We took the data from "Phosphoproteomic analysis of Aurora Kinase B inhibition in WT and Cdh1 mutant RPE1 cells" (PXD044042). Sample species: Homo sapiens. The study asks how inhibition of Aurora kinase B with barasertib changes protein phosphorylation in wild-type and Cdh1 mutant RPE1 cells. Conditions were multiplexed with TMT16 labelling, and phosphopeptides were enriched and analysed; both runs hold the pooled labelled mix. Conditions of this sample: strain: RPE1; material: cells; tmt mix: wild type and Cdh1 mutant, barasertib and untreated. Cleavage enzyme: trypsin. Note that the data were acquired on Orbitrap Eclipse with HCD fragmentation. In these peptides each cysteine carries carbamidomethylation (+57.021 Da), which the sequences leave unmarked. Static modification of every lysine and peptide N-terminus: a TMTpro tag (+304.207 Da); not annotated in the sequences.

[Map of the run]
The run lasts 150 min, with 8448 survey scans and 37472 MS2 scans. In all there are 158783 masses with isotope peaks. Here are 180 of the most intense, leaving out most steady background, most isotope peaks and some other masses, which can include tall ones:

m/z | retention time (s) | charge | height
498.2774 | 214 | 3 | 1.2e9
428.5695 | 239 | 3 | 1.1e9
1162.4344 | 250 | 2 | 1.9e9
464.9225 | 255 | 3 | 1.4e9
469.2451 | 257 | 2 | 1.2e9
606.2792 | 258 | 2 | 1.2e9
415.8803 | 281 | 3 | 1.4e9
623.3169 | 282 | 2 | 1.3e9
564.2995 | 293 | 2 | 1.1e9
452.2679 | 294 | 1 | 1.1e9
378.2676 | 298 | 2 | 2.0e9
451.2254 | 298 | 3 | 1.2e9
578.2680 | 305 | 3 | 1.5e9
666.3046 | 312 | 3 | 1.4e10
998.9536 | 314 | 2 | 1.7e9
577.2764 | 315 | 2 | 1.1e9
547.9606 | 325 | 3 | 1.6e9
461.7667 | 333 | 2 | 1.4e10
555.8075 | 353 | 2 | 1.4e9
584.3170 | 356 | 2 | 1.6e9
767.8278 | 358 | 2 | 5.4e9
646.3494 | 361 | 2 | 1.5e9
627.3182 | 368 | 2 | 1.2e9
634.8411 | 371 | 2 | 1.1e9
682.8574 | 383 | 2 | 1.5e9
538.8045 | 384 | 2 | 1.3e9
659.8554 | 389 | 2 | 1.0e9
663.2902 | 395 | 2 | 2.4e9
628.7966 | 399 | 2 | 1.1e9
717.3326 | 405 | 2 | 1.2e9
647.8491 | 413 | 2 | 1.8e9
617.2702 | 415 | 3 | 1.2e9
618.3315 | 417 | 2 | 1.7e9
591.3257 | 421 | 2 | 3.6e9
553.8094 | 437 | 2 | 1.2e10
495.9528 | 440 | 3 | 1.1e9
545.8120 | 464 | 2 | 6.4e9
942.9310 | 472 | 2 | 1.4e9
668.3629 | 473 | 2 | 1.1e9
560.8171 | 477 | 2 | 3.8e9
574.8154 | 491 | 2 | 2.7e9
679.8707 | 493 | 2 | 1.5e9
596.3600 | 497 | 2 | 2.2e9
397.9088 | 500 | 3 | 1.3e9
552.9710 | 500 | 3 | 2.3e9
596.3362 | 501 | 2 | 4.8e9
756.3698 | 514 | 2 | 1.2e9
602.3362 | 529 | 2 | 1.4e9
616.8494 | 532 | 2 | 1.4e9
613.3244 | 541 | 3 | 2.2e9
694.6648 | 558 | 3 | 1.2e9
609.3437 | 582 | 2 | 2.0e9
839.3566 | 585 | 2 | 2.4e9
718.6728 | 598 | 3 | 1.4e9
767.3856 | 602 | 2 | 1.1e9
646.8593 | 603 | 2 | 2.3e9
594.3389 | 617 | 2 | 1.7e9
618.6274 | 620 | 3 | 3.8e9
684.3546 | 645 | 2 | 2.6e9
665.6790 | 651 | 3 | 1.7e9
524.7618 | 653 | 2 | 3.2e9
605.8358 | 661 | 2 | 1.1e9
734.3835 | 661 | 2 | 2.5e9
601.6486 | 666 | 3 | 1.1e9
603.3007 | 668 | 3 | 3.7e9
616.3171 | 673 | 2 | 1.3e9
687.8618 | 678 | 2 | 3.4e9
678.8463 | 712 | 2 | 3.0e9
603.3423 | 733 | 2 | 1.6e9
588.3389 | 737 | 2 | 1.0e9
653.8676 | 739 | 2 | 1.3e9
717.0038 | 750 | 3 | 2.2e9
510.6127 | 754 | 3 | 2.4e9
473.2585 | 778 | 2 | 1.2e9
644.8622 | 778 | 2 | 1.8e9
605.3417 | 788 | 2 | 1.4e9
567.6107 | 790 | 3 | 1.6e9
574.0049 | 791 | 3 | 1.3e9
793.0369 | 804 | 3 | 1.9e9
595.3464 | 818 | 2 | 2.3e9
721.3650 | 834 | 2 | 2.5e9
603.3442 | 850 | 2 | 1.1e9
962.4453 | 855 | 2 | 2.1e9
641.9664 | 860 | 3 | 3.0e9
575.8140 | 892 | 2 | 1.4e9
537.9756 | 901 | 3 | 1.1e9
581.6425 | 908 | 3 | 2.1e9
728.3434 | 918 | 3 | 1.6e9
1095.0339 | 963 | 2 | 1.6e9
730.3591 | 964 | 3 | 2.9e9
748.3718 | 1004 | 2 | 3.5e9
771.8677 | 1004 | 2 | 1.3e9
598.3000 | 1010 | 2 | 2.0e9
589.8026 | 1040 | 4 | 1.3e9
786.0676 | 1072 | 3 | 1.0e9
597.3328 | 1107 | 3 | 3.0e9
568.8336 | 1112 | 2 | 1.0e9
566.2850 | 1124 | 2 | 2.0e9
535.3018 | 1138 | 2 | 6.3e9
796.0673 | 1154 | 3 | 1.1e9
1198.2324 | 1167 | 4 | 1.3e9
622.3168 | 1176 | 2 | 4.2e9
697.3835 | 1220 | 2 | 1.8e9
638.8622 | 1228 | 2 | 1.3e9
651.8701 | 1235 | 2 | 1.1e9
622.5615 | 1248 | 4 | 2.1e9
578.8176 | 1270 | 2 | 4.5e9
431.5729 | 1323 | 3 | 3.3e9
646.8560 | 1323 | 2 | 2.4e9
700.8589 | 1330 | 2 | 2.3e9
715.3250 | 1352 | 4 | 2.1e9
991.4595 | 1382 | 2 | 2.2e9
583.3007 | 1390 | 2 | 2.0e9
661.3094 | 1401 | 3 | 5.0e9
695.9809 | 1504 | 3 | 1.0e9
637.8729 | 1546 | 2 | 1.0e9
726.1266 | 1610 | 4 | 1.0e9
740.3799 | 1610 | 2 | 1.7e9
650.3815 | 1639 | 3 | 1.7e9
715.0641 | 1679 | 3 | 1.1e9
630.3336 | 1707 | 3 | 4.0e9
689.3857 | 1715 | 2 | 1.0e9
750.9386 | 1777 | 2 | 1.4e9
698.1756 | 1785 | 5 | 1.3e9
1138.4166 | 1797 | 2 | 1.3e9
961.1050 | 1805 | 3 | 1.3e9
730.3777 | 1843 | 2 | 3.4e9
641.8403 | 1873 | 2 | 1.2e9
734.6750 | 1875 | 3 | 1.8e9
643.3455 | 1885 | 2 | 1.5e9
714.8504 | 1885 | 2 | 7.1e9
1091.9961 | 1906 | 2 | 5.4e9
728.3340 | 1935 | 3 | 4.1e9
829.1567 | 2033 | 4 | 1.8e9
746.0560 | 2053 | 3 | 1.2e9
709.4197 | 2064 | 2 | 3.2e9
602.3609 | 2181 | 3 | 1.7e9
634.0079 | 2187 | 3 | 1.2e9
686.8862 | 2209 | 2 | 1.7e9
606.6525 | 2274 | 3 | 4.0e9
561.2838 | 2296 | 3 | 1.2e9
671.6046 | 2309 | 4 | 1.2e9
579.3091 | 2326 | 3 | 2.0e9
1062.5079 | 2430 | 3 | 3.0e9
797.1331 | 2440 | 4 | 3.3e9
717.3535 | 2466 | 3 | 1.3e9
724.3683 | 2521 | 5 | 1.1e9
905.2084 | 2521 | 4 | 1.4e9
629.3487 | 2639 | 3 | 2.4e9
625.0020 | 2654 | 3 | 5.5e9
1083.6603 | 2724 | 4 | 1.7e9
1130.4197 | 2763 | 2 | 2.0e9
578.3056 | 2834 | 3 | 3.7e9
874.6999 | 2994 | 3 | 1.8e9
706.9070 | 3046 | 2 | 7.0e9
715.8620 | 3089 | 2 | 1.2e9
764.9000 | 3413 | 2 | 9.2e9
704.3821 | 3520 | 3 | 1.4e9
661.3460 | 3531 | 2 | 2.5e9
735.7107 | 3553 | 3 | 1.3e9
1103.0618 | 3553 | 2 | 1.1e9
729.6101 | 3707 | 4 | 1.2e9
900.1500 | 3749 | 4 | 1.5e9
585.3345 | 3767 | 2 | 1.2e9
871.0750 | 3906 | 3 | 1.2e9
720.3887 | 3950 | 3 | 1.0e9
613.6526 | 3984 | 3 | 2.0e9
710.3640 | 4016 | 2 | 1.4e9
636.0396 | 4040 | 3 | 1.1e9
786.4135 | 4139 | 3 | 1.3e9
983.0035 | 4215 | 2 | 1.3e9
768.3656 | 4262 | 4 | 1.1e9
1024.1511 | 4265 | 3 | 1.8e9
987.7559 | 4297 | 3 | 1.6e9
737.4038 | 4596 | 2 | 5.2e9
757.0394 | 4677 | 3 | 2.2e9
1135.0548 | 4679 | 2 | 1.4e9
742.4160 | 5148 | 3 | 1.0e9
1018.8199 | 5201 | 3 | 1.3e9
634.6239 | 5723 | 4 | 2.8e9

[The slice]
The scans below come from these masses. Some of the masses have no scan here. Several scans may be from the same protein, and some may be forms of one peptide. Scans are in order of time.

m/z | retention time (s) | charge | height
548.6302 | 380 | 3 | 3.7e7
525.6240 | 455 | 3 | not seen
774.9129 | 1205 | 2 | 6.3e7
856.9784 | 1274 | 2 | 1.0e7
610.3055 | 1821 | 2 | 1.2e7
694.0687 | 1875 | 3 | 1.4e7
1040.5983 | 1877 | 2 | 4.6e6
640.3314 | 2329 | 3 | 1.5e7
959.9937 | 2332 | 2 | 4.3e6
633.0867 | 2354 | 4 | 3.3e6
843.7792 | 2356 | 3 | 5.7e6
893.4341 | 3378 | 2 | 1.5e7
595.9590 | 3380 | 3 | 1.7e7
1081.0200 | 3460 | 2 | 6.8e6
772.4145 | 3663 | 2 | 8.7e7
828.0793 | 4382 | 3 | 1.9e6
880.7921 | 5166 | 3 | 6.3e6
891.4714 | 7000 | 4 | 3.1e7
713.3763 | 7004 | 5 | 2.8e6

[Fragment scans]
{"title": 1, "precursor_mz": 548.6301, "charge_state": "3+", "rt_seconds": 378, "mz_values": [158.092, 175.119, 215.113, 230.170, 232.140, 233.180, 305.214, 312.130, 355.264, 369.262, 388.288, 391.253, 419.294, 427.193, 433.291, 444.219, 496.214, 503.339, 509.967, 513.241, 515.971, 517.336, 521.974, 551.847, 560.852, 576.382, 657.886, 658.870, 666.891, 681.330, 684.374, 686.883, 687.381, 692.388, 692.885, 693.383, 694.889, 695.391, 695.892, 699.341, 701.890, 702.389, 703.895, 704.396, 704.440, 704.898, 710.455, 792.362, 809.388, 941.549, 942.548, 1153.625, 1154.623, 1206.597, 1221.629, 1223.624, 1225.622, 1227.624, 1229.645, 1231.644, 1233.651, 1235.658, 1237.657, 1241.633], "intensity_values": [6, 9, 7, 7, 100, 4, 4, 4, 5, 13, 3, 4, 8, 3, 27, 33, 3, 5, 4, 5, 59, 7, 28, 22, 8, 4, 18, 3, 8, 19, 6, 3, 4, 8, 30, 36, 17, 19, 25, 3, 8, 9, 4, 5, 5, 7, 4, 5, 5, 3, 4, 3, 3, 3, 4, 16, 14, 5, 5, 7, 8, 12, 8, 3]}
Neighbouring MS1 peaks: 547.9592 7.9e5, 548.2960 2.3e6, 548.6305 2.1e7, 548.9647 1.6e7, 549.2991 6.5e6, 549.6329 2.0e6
Peak annotations:
158.092: y1-NH3
175.119: y1
215.113: y2-NH3
232.140: y2
305.214: tag ion
369.262: b1(2+)
427.193: y4-NH3
433.291: b2(2+)
444.219: y4
513.241: y5-H3PO4
515.971: p-H3PO4(3+)
517.336: b4(2+)
551.847: b5-H3PO4(2+)
657.886: b7-H3PO4(2+)
681.330: y7-H3PO4
809.388: y8-H3PO4
Best hit: KQPAS(ph)PDGR, probability 0.99

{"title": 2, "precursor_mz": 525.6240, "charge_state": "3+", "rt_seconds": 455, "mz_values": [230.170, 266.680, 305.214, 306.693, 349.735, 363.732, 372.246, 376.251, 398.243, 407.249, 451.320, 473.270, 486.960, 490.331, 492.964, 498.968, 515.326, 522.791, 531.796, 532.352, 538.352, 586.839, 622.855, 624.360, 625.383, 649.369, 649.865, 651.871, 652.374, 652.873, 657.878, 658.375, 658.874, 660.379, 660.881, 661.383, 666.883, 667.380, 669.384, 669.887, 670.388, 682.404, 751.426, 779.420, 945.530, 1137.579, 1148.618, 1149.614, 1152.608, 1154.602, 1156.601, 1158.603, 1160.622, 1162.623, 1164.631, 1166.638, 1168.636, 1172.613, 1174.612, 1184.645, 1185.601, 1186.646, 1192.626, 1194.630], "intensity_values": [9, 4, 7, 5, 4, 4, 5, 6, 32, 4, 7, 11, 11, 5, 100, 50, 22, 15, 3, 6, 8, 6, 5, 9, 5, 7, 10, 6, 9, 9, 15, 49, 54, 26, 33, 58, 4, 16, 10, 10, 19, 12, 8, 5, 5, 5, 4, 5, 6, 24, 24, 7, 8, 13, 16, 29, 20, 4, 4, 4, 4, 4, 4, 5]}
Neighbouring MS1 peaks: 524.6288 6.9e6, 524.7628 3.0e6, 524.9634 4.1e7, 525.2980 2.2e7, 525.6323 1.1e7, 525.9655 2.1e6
Peak annotations:
266.680: b2(2+)
305.214: tag ion
306.693: b3-NH3(2+)
363.732: b4(2+)
376.251: b1
398.243: b5-H3PO4(2+)
451.320: y1
473.270: y7-H3PO4(2+)
492.964: p-H3PO4(3+)
515.326: b2-NH3
532.352: b2
538.352: y2
625.383: y3
682.404: y4
751.426: y5-H3PO4
945.530: y7-H3PO4
Best hit: ARPPS(ph)GSSK, probability 0.99

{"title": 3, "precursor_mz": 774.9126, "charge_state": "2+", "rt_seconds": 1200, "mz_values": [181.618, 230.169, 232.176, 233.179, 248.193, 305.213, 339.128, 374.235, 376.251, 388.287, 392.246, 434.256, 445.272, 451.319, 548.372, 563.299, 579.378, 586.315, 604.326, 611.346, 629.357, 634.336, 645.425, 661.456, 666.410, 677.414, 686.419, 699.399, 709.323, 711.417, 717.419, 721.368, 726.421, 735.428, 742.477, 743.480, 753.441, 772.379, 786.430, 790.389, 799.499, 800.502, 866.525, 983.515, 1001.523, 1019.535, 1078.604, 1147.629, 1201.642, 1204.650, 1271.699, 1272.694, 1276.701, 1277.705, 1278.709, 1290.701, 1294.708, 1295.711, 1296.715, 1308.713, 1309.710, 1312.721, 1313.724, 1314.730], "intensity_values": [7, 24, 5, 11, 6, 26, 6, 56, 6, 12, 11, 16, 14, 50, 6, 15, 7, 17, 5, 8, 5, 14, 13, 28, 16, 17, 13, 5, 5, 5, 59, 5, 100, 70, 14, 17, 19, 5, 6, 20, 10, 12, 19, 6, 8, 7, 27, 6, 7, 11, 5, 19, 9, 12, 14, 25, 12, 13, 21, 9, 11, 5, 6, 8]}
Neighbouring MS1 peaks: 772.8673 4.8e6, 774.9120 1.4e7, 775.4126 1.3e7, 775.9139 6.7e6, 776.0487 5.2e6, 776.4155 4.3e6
Peak annotations:
305.213: tag ion
434.256: b1
451.319: y1
563.299: b2
634.336: b3
661.456: y3
721.368: b4
790.389: b5-H3PO4
Best hit: EEASS(ph)PLK, probability 0.90

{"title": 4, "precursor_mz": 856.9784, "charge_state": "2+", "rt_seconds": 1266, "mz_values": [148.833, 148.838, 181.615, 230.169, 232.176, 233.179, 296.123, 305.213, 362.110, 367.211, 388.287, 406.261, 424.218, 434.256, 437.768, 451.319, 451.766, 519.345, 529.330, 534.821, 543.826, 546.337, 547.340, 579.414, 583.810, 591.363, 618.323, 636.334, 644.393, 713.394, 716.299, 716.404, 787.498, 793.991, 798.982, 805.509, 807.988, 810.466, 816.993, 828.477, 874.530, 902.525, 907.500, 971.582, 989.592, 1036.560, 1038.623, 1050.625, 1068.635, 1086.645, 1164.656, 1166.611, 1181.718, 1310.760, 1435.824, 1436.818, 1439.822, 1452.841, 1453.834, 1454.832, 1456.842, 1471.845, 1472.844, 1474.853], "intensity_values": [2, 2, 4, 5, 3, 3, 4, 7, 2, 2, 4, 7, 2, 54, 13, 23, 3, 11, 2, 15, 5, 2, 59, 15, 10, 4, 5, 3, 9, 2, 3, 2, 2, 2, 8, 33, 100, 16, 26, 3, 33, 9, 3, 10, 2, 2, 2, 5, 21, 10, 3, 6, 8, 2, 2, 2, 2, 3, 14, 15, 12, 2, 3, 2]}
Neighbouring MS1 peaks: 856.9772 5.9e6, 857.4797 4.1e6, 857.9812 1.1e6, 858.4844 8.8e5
Peak annotations: no ion series assigned
Best hit: no confident match

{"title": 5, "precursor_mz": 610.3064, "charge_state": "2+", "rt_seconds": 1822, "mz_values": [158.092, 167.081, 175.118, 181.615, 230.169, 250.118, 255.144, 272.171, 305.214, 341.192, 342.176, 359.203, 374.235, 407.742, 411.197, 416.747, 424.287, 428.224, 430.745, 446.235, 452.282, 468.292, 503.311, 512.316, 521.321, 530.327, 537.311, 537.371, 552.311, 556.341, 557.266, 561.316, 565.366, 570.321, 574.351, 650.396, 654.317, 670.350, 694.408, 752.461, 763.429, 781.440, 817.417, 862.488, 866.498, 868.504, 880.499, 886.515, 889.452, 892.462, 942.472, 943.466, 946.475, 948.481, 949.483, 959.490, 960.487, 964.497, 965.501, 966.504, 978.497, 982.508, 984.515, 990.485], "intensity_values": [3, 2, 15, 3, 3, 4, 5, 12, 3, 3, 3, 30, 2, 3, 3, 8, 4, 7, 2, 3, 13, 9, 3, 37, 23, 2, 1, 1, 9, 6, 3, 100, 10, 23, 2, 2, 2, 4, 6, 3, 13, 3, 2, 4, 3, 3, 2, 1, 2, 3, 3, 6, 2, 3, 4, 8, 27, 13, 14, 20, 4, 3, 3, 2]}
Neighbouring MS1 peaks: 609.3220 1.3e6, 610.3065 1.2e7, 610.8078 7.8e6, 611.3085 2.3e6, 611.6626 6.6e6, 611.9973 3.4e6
Peak annotations:
158.092: y1-NH3
175.118: y1
305.214: tag ion
341.192: y3-H2O
342.176: y3-NH3
359.203: y3
424.287: a1
428.224: y4-H3PO4
452.282: b1
537.371: a2
557.266: y5-H3PO4
561.316: p-H3PO4(2+)
565.366: b2
670.350: y6-H3PO4
694.408: b3
763.429: b4-H3PO4
Best hit: FLES(ph)PSR, probability 0.99

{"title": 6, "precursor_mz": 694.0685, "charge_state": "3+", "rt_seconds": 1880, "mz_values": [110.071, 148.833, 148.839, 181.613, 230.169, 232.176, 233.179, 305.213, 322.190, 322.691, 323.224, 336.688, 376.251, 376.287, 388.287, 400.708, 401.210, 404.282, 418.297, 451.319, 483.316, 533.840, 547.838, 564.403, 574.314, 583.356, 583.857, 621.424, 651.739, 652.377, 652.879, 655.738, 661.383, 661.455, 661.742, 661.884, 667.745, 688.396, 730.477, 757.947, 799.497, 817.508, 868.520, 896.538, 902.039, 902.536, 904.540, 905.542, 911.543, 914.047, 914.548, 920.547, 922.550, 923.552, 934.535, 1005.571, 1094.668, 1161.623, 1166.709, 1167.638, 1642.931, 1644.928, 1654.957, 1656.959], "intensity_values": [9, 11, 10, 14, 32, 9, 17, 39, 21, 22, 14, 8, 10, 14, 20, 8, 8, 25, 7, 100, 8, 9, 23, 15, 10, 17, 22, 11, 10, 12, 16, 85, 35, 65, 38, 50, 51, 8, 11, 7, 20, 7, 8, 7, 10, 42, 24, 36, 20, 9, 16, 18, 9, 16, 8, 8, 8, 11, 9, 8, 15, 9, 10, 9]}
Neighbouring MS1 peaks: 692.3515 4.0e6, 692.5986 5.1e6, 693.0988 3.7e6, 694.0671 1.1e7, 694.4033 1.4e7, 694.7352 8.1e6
Compared with scan 3, this peptide measures about 531.37 Da heavier. The peaks in common include scan 3's y1 and y3. Moved by the same mass: that scan's b2 to 1094.668 (b4 here).
Peak annotations:
305.213: tag ion
376.287: a1
404.282: b1
451.319: y1
483.316: b3(2+)
547.838: b4(2+)
564.403: y2
583.356: b5(2+)
583.857: b5(2+)+i
661.383: b7-H3PO4(2+)
661.455: y3
661.884: b7-H3PO4(2+)+i
688.396: p-NH3(3+)
730.477: y4-H3PO4
817.508: y5-H3PO4
1094.668: b4
Best hit: VKEEASS(ph)PLK, probability 0.90 or VKEEAS(ph)SPLK, probability 0.10
The fragments leave the site open.

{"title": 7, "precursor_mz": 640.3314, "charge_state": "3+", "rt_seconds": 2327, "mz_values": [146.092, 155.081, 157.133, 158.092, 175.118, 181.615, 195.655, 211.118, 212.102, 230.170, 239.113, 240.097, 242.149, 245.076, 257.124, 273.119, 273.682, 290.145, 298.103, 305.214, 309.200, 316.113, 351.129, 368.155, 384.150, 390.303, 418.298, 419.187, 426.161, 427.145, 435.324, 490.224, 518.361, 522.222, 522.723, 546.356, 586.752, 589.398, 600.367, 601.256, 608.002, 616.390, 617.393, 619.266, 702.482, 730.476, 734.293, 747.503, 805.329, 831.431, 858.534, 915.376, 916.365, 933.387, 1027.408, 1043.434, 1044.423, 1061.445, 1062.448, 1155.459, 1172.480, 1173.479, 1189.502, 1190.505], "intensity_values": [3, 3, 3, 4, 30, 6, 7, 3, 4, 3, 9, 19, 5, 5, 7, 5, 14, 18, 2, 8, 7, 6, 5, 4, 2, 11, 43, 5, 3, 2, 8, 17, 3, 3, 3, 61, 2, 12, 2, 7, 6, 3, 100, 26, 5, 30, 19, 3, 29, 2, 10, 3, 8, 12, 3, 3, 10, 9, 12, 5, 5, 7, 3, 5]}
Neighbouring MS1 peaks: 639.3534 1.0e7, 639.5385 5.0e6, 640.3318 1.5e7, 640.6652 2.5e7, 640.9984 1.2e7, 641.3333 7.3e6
Peak annotations:
158.092: y1-NH3
175.118: y1
242.149: LQ internal
245.076: DE internal
257.124: QQ internal
273.119: y2-NH3
290.145: y2
298.103: ADE-H2O internal
305.214: tag ion
316.113: ADE internal
390.303: a1
418.298: b1
419.187: y3
490.224: y4
518.361: a2
522.222: y9-H2O(2+)
522.723: y9-H2O(2+)+i
546.356: b2
589.398: a3
600.367: b3-NH3
601.256: y5-H2O
617.393: b3
619.266: y5
702.482: a4
730.476: b4
734.293: y6
805.329: y7
858.534: b5
915.376: y8-H2O
916.365: y8-NH3
933.387: y8
1043.434: y9-H2O
1044.423: y9-NH3
1061.445: y9
1062.448: y9+i
1172.480: y10-NH3
1173.479: y10-NH3+i
1189.502: y10
Best hit: IQALQQQADEAEDR, probability 0.99

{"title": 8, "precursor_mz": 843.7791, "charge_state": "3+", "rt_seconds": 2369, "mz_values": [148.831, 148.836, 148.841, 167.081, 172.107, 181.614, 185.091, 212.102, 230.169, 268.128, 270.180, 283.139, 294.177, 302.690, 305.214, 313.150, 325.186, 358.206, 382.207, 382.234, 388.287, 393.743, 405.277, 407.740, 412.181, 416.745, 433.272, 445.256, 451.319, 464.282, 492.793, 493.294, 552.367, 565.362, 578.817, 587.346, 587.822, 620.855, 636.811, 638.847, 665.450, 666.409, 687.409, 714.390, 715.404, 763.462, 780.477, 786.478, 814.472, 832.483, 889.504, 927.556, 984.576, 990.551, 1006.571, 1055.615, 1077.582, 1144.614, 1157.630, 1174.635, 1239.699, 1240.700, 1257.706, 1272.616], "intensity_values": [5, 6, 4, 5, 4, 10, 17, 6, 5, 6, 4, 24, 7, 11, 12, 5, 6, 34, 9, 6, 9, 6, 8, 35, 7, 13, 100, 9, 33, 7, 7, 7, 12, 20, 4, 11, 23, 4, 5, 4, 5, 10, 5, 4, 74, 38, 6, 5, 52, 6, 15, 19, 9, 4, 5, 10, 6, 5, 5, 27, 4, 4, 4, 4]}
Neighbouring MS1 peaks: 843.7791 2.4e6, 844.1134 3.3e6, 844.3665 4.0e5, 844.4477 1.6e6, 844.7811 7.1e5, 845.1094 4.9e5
Peak annotations:
167.081: PS-H2O internal
185.091: PS internal
270.180: VIG internal
283.139: PGQ internal
305.214: tag ion
313.150: PTN internal
382.207: PGQV internal
382.234: y4(2+)
405.277: a1
416.745: y5-H3PO4(2+)
433.272: b1
445.256: y6-H3PO4(2+)
451.319: y1
565.362: y2
587.346: b3
587.822: y9-H3PO4(2+)
636.811: y9(2+)
666.409: y3
687.409: a4
715.404: b4
763.462: y4
786.478: a5
814.472: b5
832.483: y5-H3PO4
889.504: y6-H3PO4
927.556: b6
984.576: b7
990.551: y7-H3PO4
1055.615: b8
1077.582: y8-H3PO4
1174.635: y9-H3PO4
1239.699: b10-H2O
1240.700: b10-H2O+i
1257.706: b10
1272.616: y9
Best hit: QPGQVIGATTPSTGS(ph)PTNK, probability 0.99

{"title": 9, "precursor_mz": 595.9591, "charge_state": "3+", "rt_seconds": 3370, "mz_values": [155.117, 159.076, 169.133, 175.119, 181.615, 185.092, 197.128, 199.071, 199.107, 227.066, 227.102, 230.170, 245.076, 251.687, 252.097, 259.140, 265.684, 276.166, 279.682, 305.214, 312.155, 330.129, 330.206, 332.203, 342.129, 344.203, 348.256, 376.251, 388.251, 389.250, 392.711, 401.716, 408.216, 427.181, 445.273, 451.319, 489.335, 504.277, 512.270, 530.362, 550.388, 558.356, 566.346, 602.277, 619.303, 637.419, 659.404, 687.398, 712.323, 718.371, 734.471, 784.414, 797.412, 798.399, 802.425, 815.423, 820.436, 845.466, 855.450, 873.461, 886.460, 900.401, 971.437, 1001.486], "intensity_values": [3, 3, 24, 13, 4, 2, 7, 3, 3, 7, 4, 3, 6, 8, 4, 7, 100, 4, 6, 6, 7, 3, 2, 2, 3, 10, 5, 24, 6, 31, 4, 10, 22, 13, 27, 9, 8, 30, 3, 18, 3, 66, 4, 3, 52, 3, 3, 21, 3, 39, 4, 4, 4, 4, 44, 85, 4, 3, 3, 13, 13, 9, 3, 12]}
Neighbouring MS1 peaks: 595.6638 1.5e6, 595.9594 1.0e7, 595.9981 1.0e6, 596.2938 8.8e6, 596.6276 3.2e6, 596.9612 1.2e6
Peak annotations:
169.133: PV-CO internal
175.119: y1
197.128: PV internal
227.066: ED-H2O internal
245.076: ED internal
259.140: y2-NH3
276.166: y2
305.214: tag ion
312.155: PVD internal
330.129: VDD internal
348.256: a1
376.251: b1
389.250: y3
408.216: y7(2+)
427.181: PVDD internal
445.273: b2-H3PO4
504.277: y4
558.356: b3-H3PO4
602.277: y5-NH3
619.303: y5
687.398: b4-H3PO4
718.371: y6
797.412: y7-H2O
798.399: y7-NH3
802.425: b5-H3PO4
815.423: y7
873.461: b6-H3PO4
886.460: y8
900.401: b5
971.437: b6
1001.486: y9
Best hit: AS(ph)LEDAPVDDLTR, probability 0.99

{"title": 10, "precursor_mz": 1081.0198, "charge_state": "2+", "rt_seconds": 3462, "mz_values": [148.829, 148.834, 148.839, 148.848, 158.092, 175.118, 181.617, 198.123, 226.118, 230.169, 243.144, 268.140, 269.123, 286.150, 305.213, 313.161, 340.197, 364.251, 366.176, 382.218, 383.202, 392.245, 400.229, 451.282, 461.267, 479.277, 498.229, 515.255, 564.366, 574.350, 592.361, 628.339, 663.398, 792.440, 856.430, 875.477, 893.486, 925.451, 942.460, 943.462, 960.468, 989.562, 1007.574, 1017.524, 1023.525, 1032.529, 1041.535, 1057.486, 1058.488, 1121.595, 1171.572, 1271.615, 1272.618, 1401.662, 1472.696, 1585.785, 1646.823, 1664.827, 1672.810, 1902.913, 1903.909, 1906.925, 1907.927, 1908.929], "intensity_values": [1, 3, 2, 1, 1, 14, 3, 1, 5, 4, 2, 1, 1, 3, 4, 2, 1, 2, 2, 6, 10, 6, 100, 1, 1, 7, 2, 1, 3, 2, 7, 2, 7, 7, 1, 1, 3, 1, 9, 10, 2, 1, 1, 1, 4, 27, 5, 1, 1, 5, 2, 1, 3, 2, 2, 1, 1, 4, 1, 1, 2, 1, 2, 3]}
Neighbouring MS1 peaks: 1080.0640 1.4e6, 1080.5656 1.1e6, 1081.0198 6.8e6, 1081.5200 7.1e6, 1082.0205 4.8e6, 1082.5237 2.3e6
Peak annotations:
158.092: y1-NH3
175.118: y1
198.123: PQ-CO internal
226.118: PQ internal
286.150: y2-NH3
305.213: tag ion
364.251: a1
382.218: y3-H2O
383.202: y3-NH3
392.245: b1
400.229: y3
451.282: a2
461.267: b2-H2O
479.277: b2
498.229: y4-NH3
515.255: y4
564.366: a3
574.350: b3-H2O
592.361: b3
628.339: y5
663.398: b4
792.440: b5
875.477: b6-H2O
893.486: b6
942.460: y9-H3PO4
943.462: y9-H3PO4+i
1057.486: y10-H3PO4
1058.488: y10-H3PO4+i
1121.595: b8
1271.615: y12-H3PO4
Best hit: SSLAETLDS(ph)TGSLDPQR, probability 0.40 or SSLAETLDSTGS(ph)LDPQR, probability 0.30 or SSLAETLDST(ph)GSLDPQR, probability 0.30
The fragments leave the site open.

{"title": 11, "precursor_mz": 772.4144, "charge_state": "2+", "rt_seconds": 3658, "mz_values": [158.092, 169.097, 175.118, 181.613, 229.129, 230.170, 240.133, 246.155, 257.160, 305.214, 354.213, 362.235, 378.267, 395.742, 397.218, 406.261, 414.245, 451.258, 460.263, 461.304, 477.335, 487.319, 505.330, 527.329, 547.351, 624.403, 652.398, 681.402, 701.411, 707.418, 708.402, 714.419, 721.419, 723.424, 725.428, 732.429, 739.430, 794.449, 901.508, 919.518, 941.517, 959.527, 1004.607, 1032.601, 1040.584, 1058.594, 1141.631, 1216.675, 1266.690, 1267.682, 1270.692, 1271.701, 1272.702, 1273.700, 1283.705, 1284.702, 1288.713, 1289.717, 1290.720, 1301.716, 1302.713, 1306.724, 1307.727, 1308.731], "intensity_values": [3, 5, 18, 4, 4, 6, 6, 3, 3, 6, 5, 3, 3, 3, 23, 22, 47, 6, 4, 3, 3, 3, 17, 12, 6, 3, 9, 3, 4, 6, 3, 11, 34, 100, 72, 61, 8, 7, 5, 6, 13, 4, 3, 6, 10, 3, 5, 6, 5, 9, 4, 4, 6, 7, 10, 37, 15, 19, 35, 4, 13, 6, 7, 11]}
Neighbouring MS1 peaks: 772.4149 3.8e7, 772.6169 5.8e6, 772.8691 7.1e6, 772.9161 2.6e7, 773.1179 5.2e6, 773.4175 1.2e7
Peak annotations:
158.092: y1-NH3
169.097: PA internal
175.118: y1
229.129: y2-NH3
240.133: PAA internal
246.155: y2
305.214: tag ion
354.213: y7-H2O(2+)
378.267: a1
397.218: y4-NH3
406.261: b1
414.245: y4
477.335: a2
487.319: b2-H2O
505.330: b2
527.329: y5
624.403: a3
652.398: b3
707.418: y7-H2O
708.402: y7-NH3
721.419: b4-H3PO4
723.424: p-H3PO4(2+)
725.428: y7
794.449: y8-H3PO4
919.518: b6-H3PO4
941.517: y9-H3PO4
1032.601: b7-H3PO4
1040.584: y10-H3PO4
Best hit: TVFS(ph)PTLPAAR, probability 0.98

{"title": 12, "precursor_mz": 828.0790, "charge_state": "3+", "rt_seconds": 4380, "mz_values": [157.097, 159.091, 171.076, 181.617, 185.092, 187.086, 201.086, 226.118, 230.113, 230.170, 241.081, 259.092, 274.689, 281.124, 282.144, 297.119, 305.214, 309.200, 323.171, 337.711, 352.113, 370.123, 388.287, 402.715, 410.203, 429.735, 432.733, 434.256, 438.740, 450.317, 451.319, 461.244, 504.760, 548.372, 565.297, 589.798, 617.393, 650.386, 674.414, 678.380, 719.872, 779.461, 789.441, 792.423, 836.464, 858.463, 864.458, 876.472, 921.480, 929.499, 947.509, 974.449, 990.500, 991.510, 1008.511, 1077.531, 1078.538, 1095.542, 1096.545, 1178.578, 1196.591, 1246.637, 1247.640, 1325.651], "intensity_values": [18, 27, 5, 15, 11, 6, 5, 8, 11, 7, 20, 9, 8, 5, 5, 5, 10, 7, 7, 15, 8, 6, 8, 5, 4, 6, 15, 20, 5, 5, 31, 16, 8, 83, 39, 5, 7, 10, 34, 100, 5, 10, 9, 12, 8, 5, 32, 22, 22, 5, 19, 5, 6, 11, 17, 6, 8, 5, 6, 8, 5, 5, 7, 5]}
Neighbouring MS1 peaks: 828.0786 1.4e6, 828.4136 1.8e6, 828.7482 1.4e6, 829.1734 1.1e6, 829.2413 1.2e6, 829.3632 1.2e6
Peak annotations:
159.091: imm W
230.113: TQ internal
274.689: y2(2+)
305.214: tag ion
309.200: y3-H3PO4(2+)
337.711: y4-H3PO4(2+)
434.256: b1
438.740: y6-H3PO4(2+)
451.319: y1
548.372: y2
565.297: b2
617.393: y3-H3PO4
650.386: a3
674.414: y4-H3PO4
678.380: b3
789.441: y5-H3PO4
836.464: a4
864.458: b4
876.472: y6-H3PO4
921.480: b5
947.509: y7-H3PO4
974.449: y6
990.500: b6-H2O
1008.511: b6
1077.531: b7-H2O
1095.542: b7
1096.545: b7+i
1178.578: b8-H2O
1196.591: b8
Best hit: EMLWGSSTQLASDGS(ph)PK, probability 0.99

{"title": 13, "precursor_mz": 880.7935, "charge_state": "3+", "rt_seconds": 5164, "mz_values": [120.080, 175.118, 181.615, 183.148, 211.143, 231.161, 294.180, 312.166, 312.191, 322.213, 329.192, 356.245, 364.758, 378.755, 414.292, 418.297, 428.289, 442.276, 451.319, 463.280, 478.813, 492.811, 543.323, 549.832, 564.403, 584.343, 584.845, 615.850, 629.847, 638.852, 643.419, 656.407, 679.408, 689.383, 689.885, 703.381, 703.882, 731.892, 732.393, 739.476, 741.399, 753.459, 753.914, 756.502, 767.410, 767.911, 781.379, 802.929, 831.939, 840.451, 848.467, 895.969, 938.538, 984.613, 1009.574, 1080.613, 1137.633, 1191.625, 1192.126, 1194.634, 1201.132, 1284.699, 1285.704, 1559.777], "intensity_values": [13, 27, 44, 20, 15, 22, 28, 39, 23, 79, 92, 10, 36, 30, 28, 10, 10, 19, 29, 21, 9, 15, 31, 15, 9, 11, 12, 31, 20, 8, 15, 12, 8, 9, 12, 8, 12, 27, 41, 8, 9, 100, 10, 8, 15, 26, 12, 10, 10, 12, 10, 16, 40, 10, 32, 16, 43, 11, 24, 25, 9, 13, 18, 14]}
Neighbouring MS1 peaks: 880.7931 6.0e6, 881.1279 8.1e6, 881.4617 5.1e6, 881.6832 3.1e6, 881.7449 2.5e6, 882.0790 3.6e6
Peak annotations:
120.080: imm F
175.118: y1
183.148: PL-CO internal
211.143: PL internal
231.161: b1(2+)
294.180: PLT-H2O internal
312.166: y3-NH3
312.191: PLT internal
322.213: b3-H3PO4(2+)
329.192: y3
378.755: b4-H3PO4(2+)
428.289: b5-H3PO4(2+)
442.276: y4
492.811: b6-H3PO4(2+)
543.323: y5
549.832: b7-H3PO4(2+)
629.847: b8-H3PO4(2+)
643.419: b3-H3PO4
656.407: y6
703.381: b9-H3PO4(2+)
703.882: b9-H3PO4(2+)+i
731.892: b10-H3PO4(2+)
732.393: b10-H3PO4(2+)+i
741.399: b3
753.459: y7
756.502: b4-H3PO4
767.410: b11-H3PO4(2+)
767.911: b11-H3PO4(2+)+i
802.929: b12-H3PO4(2+)
938.538: y9
984.613: b6-H3PO4
1009.574: y10
1080.613: y11
1137.633: y12
1284.699: y13
1285.704: y13+i
Best hit: RIS(ph)IVENCFGAAGQPLTIPGR, probability 0.99

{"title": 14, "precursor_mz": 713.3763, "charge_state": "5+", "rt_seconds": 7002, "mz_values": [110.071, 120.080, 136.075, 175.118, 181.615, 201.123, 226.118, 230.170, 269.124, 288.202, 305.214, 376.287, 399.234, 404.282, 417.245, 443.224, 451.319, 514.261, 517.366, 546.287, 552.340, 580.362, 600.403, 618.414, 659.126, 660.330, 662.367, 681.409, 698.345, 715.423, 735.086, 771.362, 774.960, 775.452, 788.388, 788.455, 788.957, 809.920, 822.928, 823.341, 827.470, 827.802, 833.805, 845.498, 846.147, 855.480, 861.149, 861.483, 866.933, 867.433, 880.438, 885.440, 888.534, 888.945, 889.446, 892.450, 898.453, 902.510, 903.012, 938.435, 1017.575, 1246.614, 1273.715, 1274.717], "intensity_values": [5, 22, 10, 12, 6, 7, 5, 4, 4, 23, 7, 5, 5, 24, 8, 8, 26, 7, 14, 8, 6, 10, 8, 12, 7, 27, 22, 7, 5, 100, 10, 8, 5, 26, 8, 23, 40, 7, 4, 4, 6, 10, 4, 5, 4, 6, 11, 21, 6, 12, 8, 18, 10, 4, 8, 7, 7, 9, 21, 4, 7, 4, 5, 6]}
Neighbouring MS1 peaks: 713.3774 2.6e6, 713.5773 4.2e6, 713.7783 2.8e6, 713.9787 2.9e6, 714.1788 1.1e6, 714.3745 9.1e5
Peak annotations:
120.080: imm F
175.118: y1
288.202: y2
305.214: tag ion
376.287: a1
399.234: y3-H2O
404.282: b1
417.245: y3
443.224: y7(2+)
514.261: DLER internal
517.366: b2
546.287: y4
552.340: b7(2+)
600.403: b3-H2O
618.414: b3
660.330: y5
771.362: y6-NH3
788.388: y6
788.455: b11(2+)
788.957: b11(2+)+i
867.433: y7-H2O
885.440: y7
888.945: y15-H3PO4(2+)
889.446: y15-H3PO4(2+)+i
902.510: b13(2+)
Best hit: VLTLSERPLDFLDLERPPTT(ph)PQNEEIR, probability 0.80 or VLTLSERPLDFLDLERPPT(ph)TPQNEEIR, probability 0.15
The fragments leave the site open.

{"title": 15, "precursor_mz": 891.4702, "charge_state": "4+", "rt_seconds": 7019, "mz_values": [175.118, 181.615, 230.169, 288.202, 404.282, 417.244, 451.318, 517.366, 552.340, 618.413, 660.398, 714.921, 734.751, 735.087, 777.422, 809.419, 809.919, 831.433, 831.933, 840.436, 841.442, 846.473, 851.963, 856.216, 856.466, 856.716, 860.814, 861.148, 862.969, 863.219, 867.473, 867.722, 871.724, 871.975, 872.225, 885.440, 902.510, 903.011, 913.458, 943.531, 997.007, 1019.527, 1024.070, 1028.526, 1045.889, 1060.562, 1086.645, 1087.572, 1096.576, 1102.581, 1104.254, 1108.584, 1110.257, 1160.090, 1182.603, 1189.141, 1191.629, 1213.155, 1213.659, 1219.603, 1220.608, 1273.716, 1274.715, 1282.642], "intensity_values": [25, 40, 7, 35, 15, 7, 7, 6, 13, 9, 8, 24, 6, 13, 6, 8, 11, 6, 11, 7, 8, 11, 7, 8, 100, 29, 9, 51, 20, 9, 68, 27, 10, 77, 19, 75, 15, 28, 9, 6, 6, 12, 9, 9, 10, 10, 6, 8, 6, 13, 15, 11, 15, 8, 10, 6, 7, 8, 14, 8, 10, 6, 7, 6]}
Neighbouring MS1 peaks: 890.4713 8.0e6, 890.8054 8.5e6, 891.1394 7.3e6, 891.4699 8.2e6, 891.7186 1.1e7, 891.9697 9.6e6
Peak annotations:
175.118: y1
288.202: y2
404.282: b1
417.244: y3
517.366: b2
552.340: b7(2+)
618.413: b3
714.921: b10(2+)
734.751: b16(3+)
735.087: b16(3+)+i
831.433: y14-H3PO4(2+)
831.933: y14-H3PO4(2+)+i
885.440: y7
902.510: b13(2+)
903.011: b13(2+)+i
1086.645: b7-NH3
Best hit: VLTLSERPLDFLDLERPPTT(ph)PQNEEIR, probability 0.75 or VLTLSERPLDFLDLERPPT(ph)TPQNEEIR, probability 0.10
The fragments leave the site open.

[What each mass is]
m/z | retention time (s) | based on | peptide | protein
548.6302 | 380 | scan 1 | KQPAS(ph)PDGR | RERE
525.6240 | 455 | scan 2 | ARPPS(ph)GSSK | ZC3HAV1
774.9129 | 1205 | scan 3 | EEASS(ph)PLK | RERE
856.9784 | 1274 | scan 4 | not assigned | -
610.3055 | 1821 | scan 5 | FLES(ph)PSR | YEATS2
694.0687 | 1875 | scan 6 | VKEEASS(ph)PLK (site uncertain) | RERE
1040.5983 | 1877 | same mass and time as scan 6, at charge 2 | VKEEASS(ph)PLK (site uncertain) | RERE
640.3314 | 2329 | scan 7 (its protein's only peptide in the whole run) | IQALQQQADEAEDR | TPM4 (rests on one peptide)
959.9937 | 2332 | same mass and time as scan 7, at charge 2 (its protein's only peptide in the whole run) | IQALQQQADEAEDR | TPM4 (rests on one peptide)
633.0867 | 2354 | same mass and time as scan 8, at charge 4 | QPGQVIGATTPSTGS(ph)PTNK | YEATS2
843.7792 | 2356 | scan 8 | QPGQVIGATTPSTGS(ph)PTNK | YEATS2
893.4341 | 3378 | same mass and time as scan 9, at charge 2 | AS(ph)LEDAPVDDLTR | ZC3HAV1
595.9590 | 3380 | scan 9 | AS(ph)LEDAPVDDLTR | ZC3HAV1
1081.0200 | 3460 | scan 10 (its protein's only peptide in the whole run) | SSLAETLDS(ph)TGSLDPQR (site uncertain) | SLC23A2 (rests on one peptide)
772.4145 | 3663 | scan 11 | TVFS(ph)PTLPAAR | ZC3HAV1
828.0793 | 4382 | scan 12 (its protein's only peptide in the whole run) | EMLWGSSTQLASDGS(ph)PK | DOCK11 (rests on one peptide)
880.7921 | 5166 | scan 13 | RIS(ph)IVENCFGAAGQPLTIPGR | PLEKHF2
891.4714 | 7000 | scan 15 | VLTLSERPLDFLDLERPPTT(ph)PQNEEIR (site uncertain) | MFF (or a close relative)
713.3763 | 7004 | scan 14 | VLTLSERPLDFLDLERPPTT(ph)PQNEEIR (site uncertain) | MFF (or a close relative)

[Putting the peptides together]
- Scans 1, 3 and 6: 3 peptides of Arginine-glutamic acid dipeptide repeats protein (RERE, Q9P2R6). These scans cover residues 590-598 and 636-645 of its 1566 residues.
- Scans 2, 9 and 11: 3 peptides of Zinc finger CCCH-type antiviral protein 1 (ZC3HAV1, Q7Z2W4). These scans cover residues 283-295, 306-314 and 375-385 of its 902 residues.
- Scans 5 and 8: 2 peptides of YEATS domain-containing protein 2 (YEATS2, Q9ULM3). These scans cover residues 115-121 and 505-523 of its 1422 residues.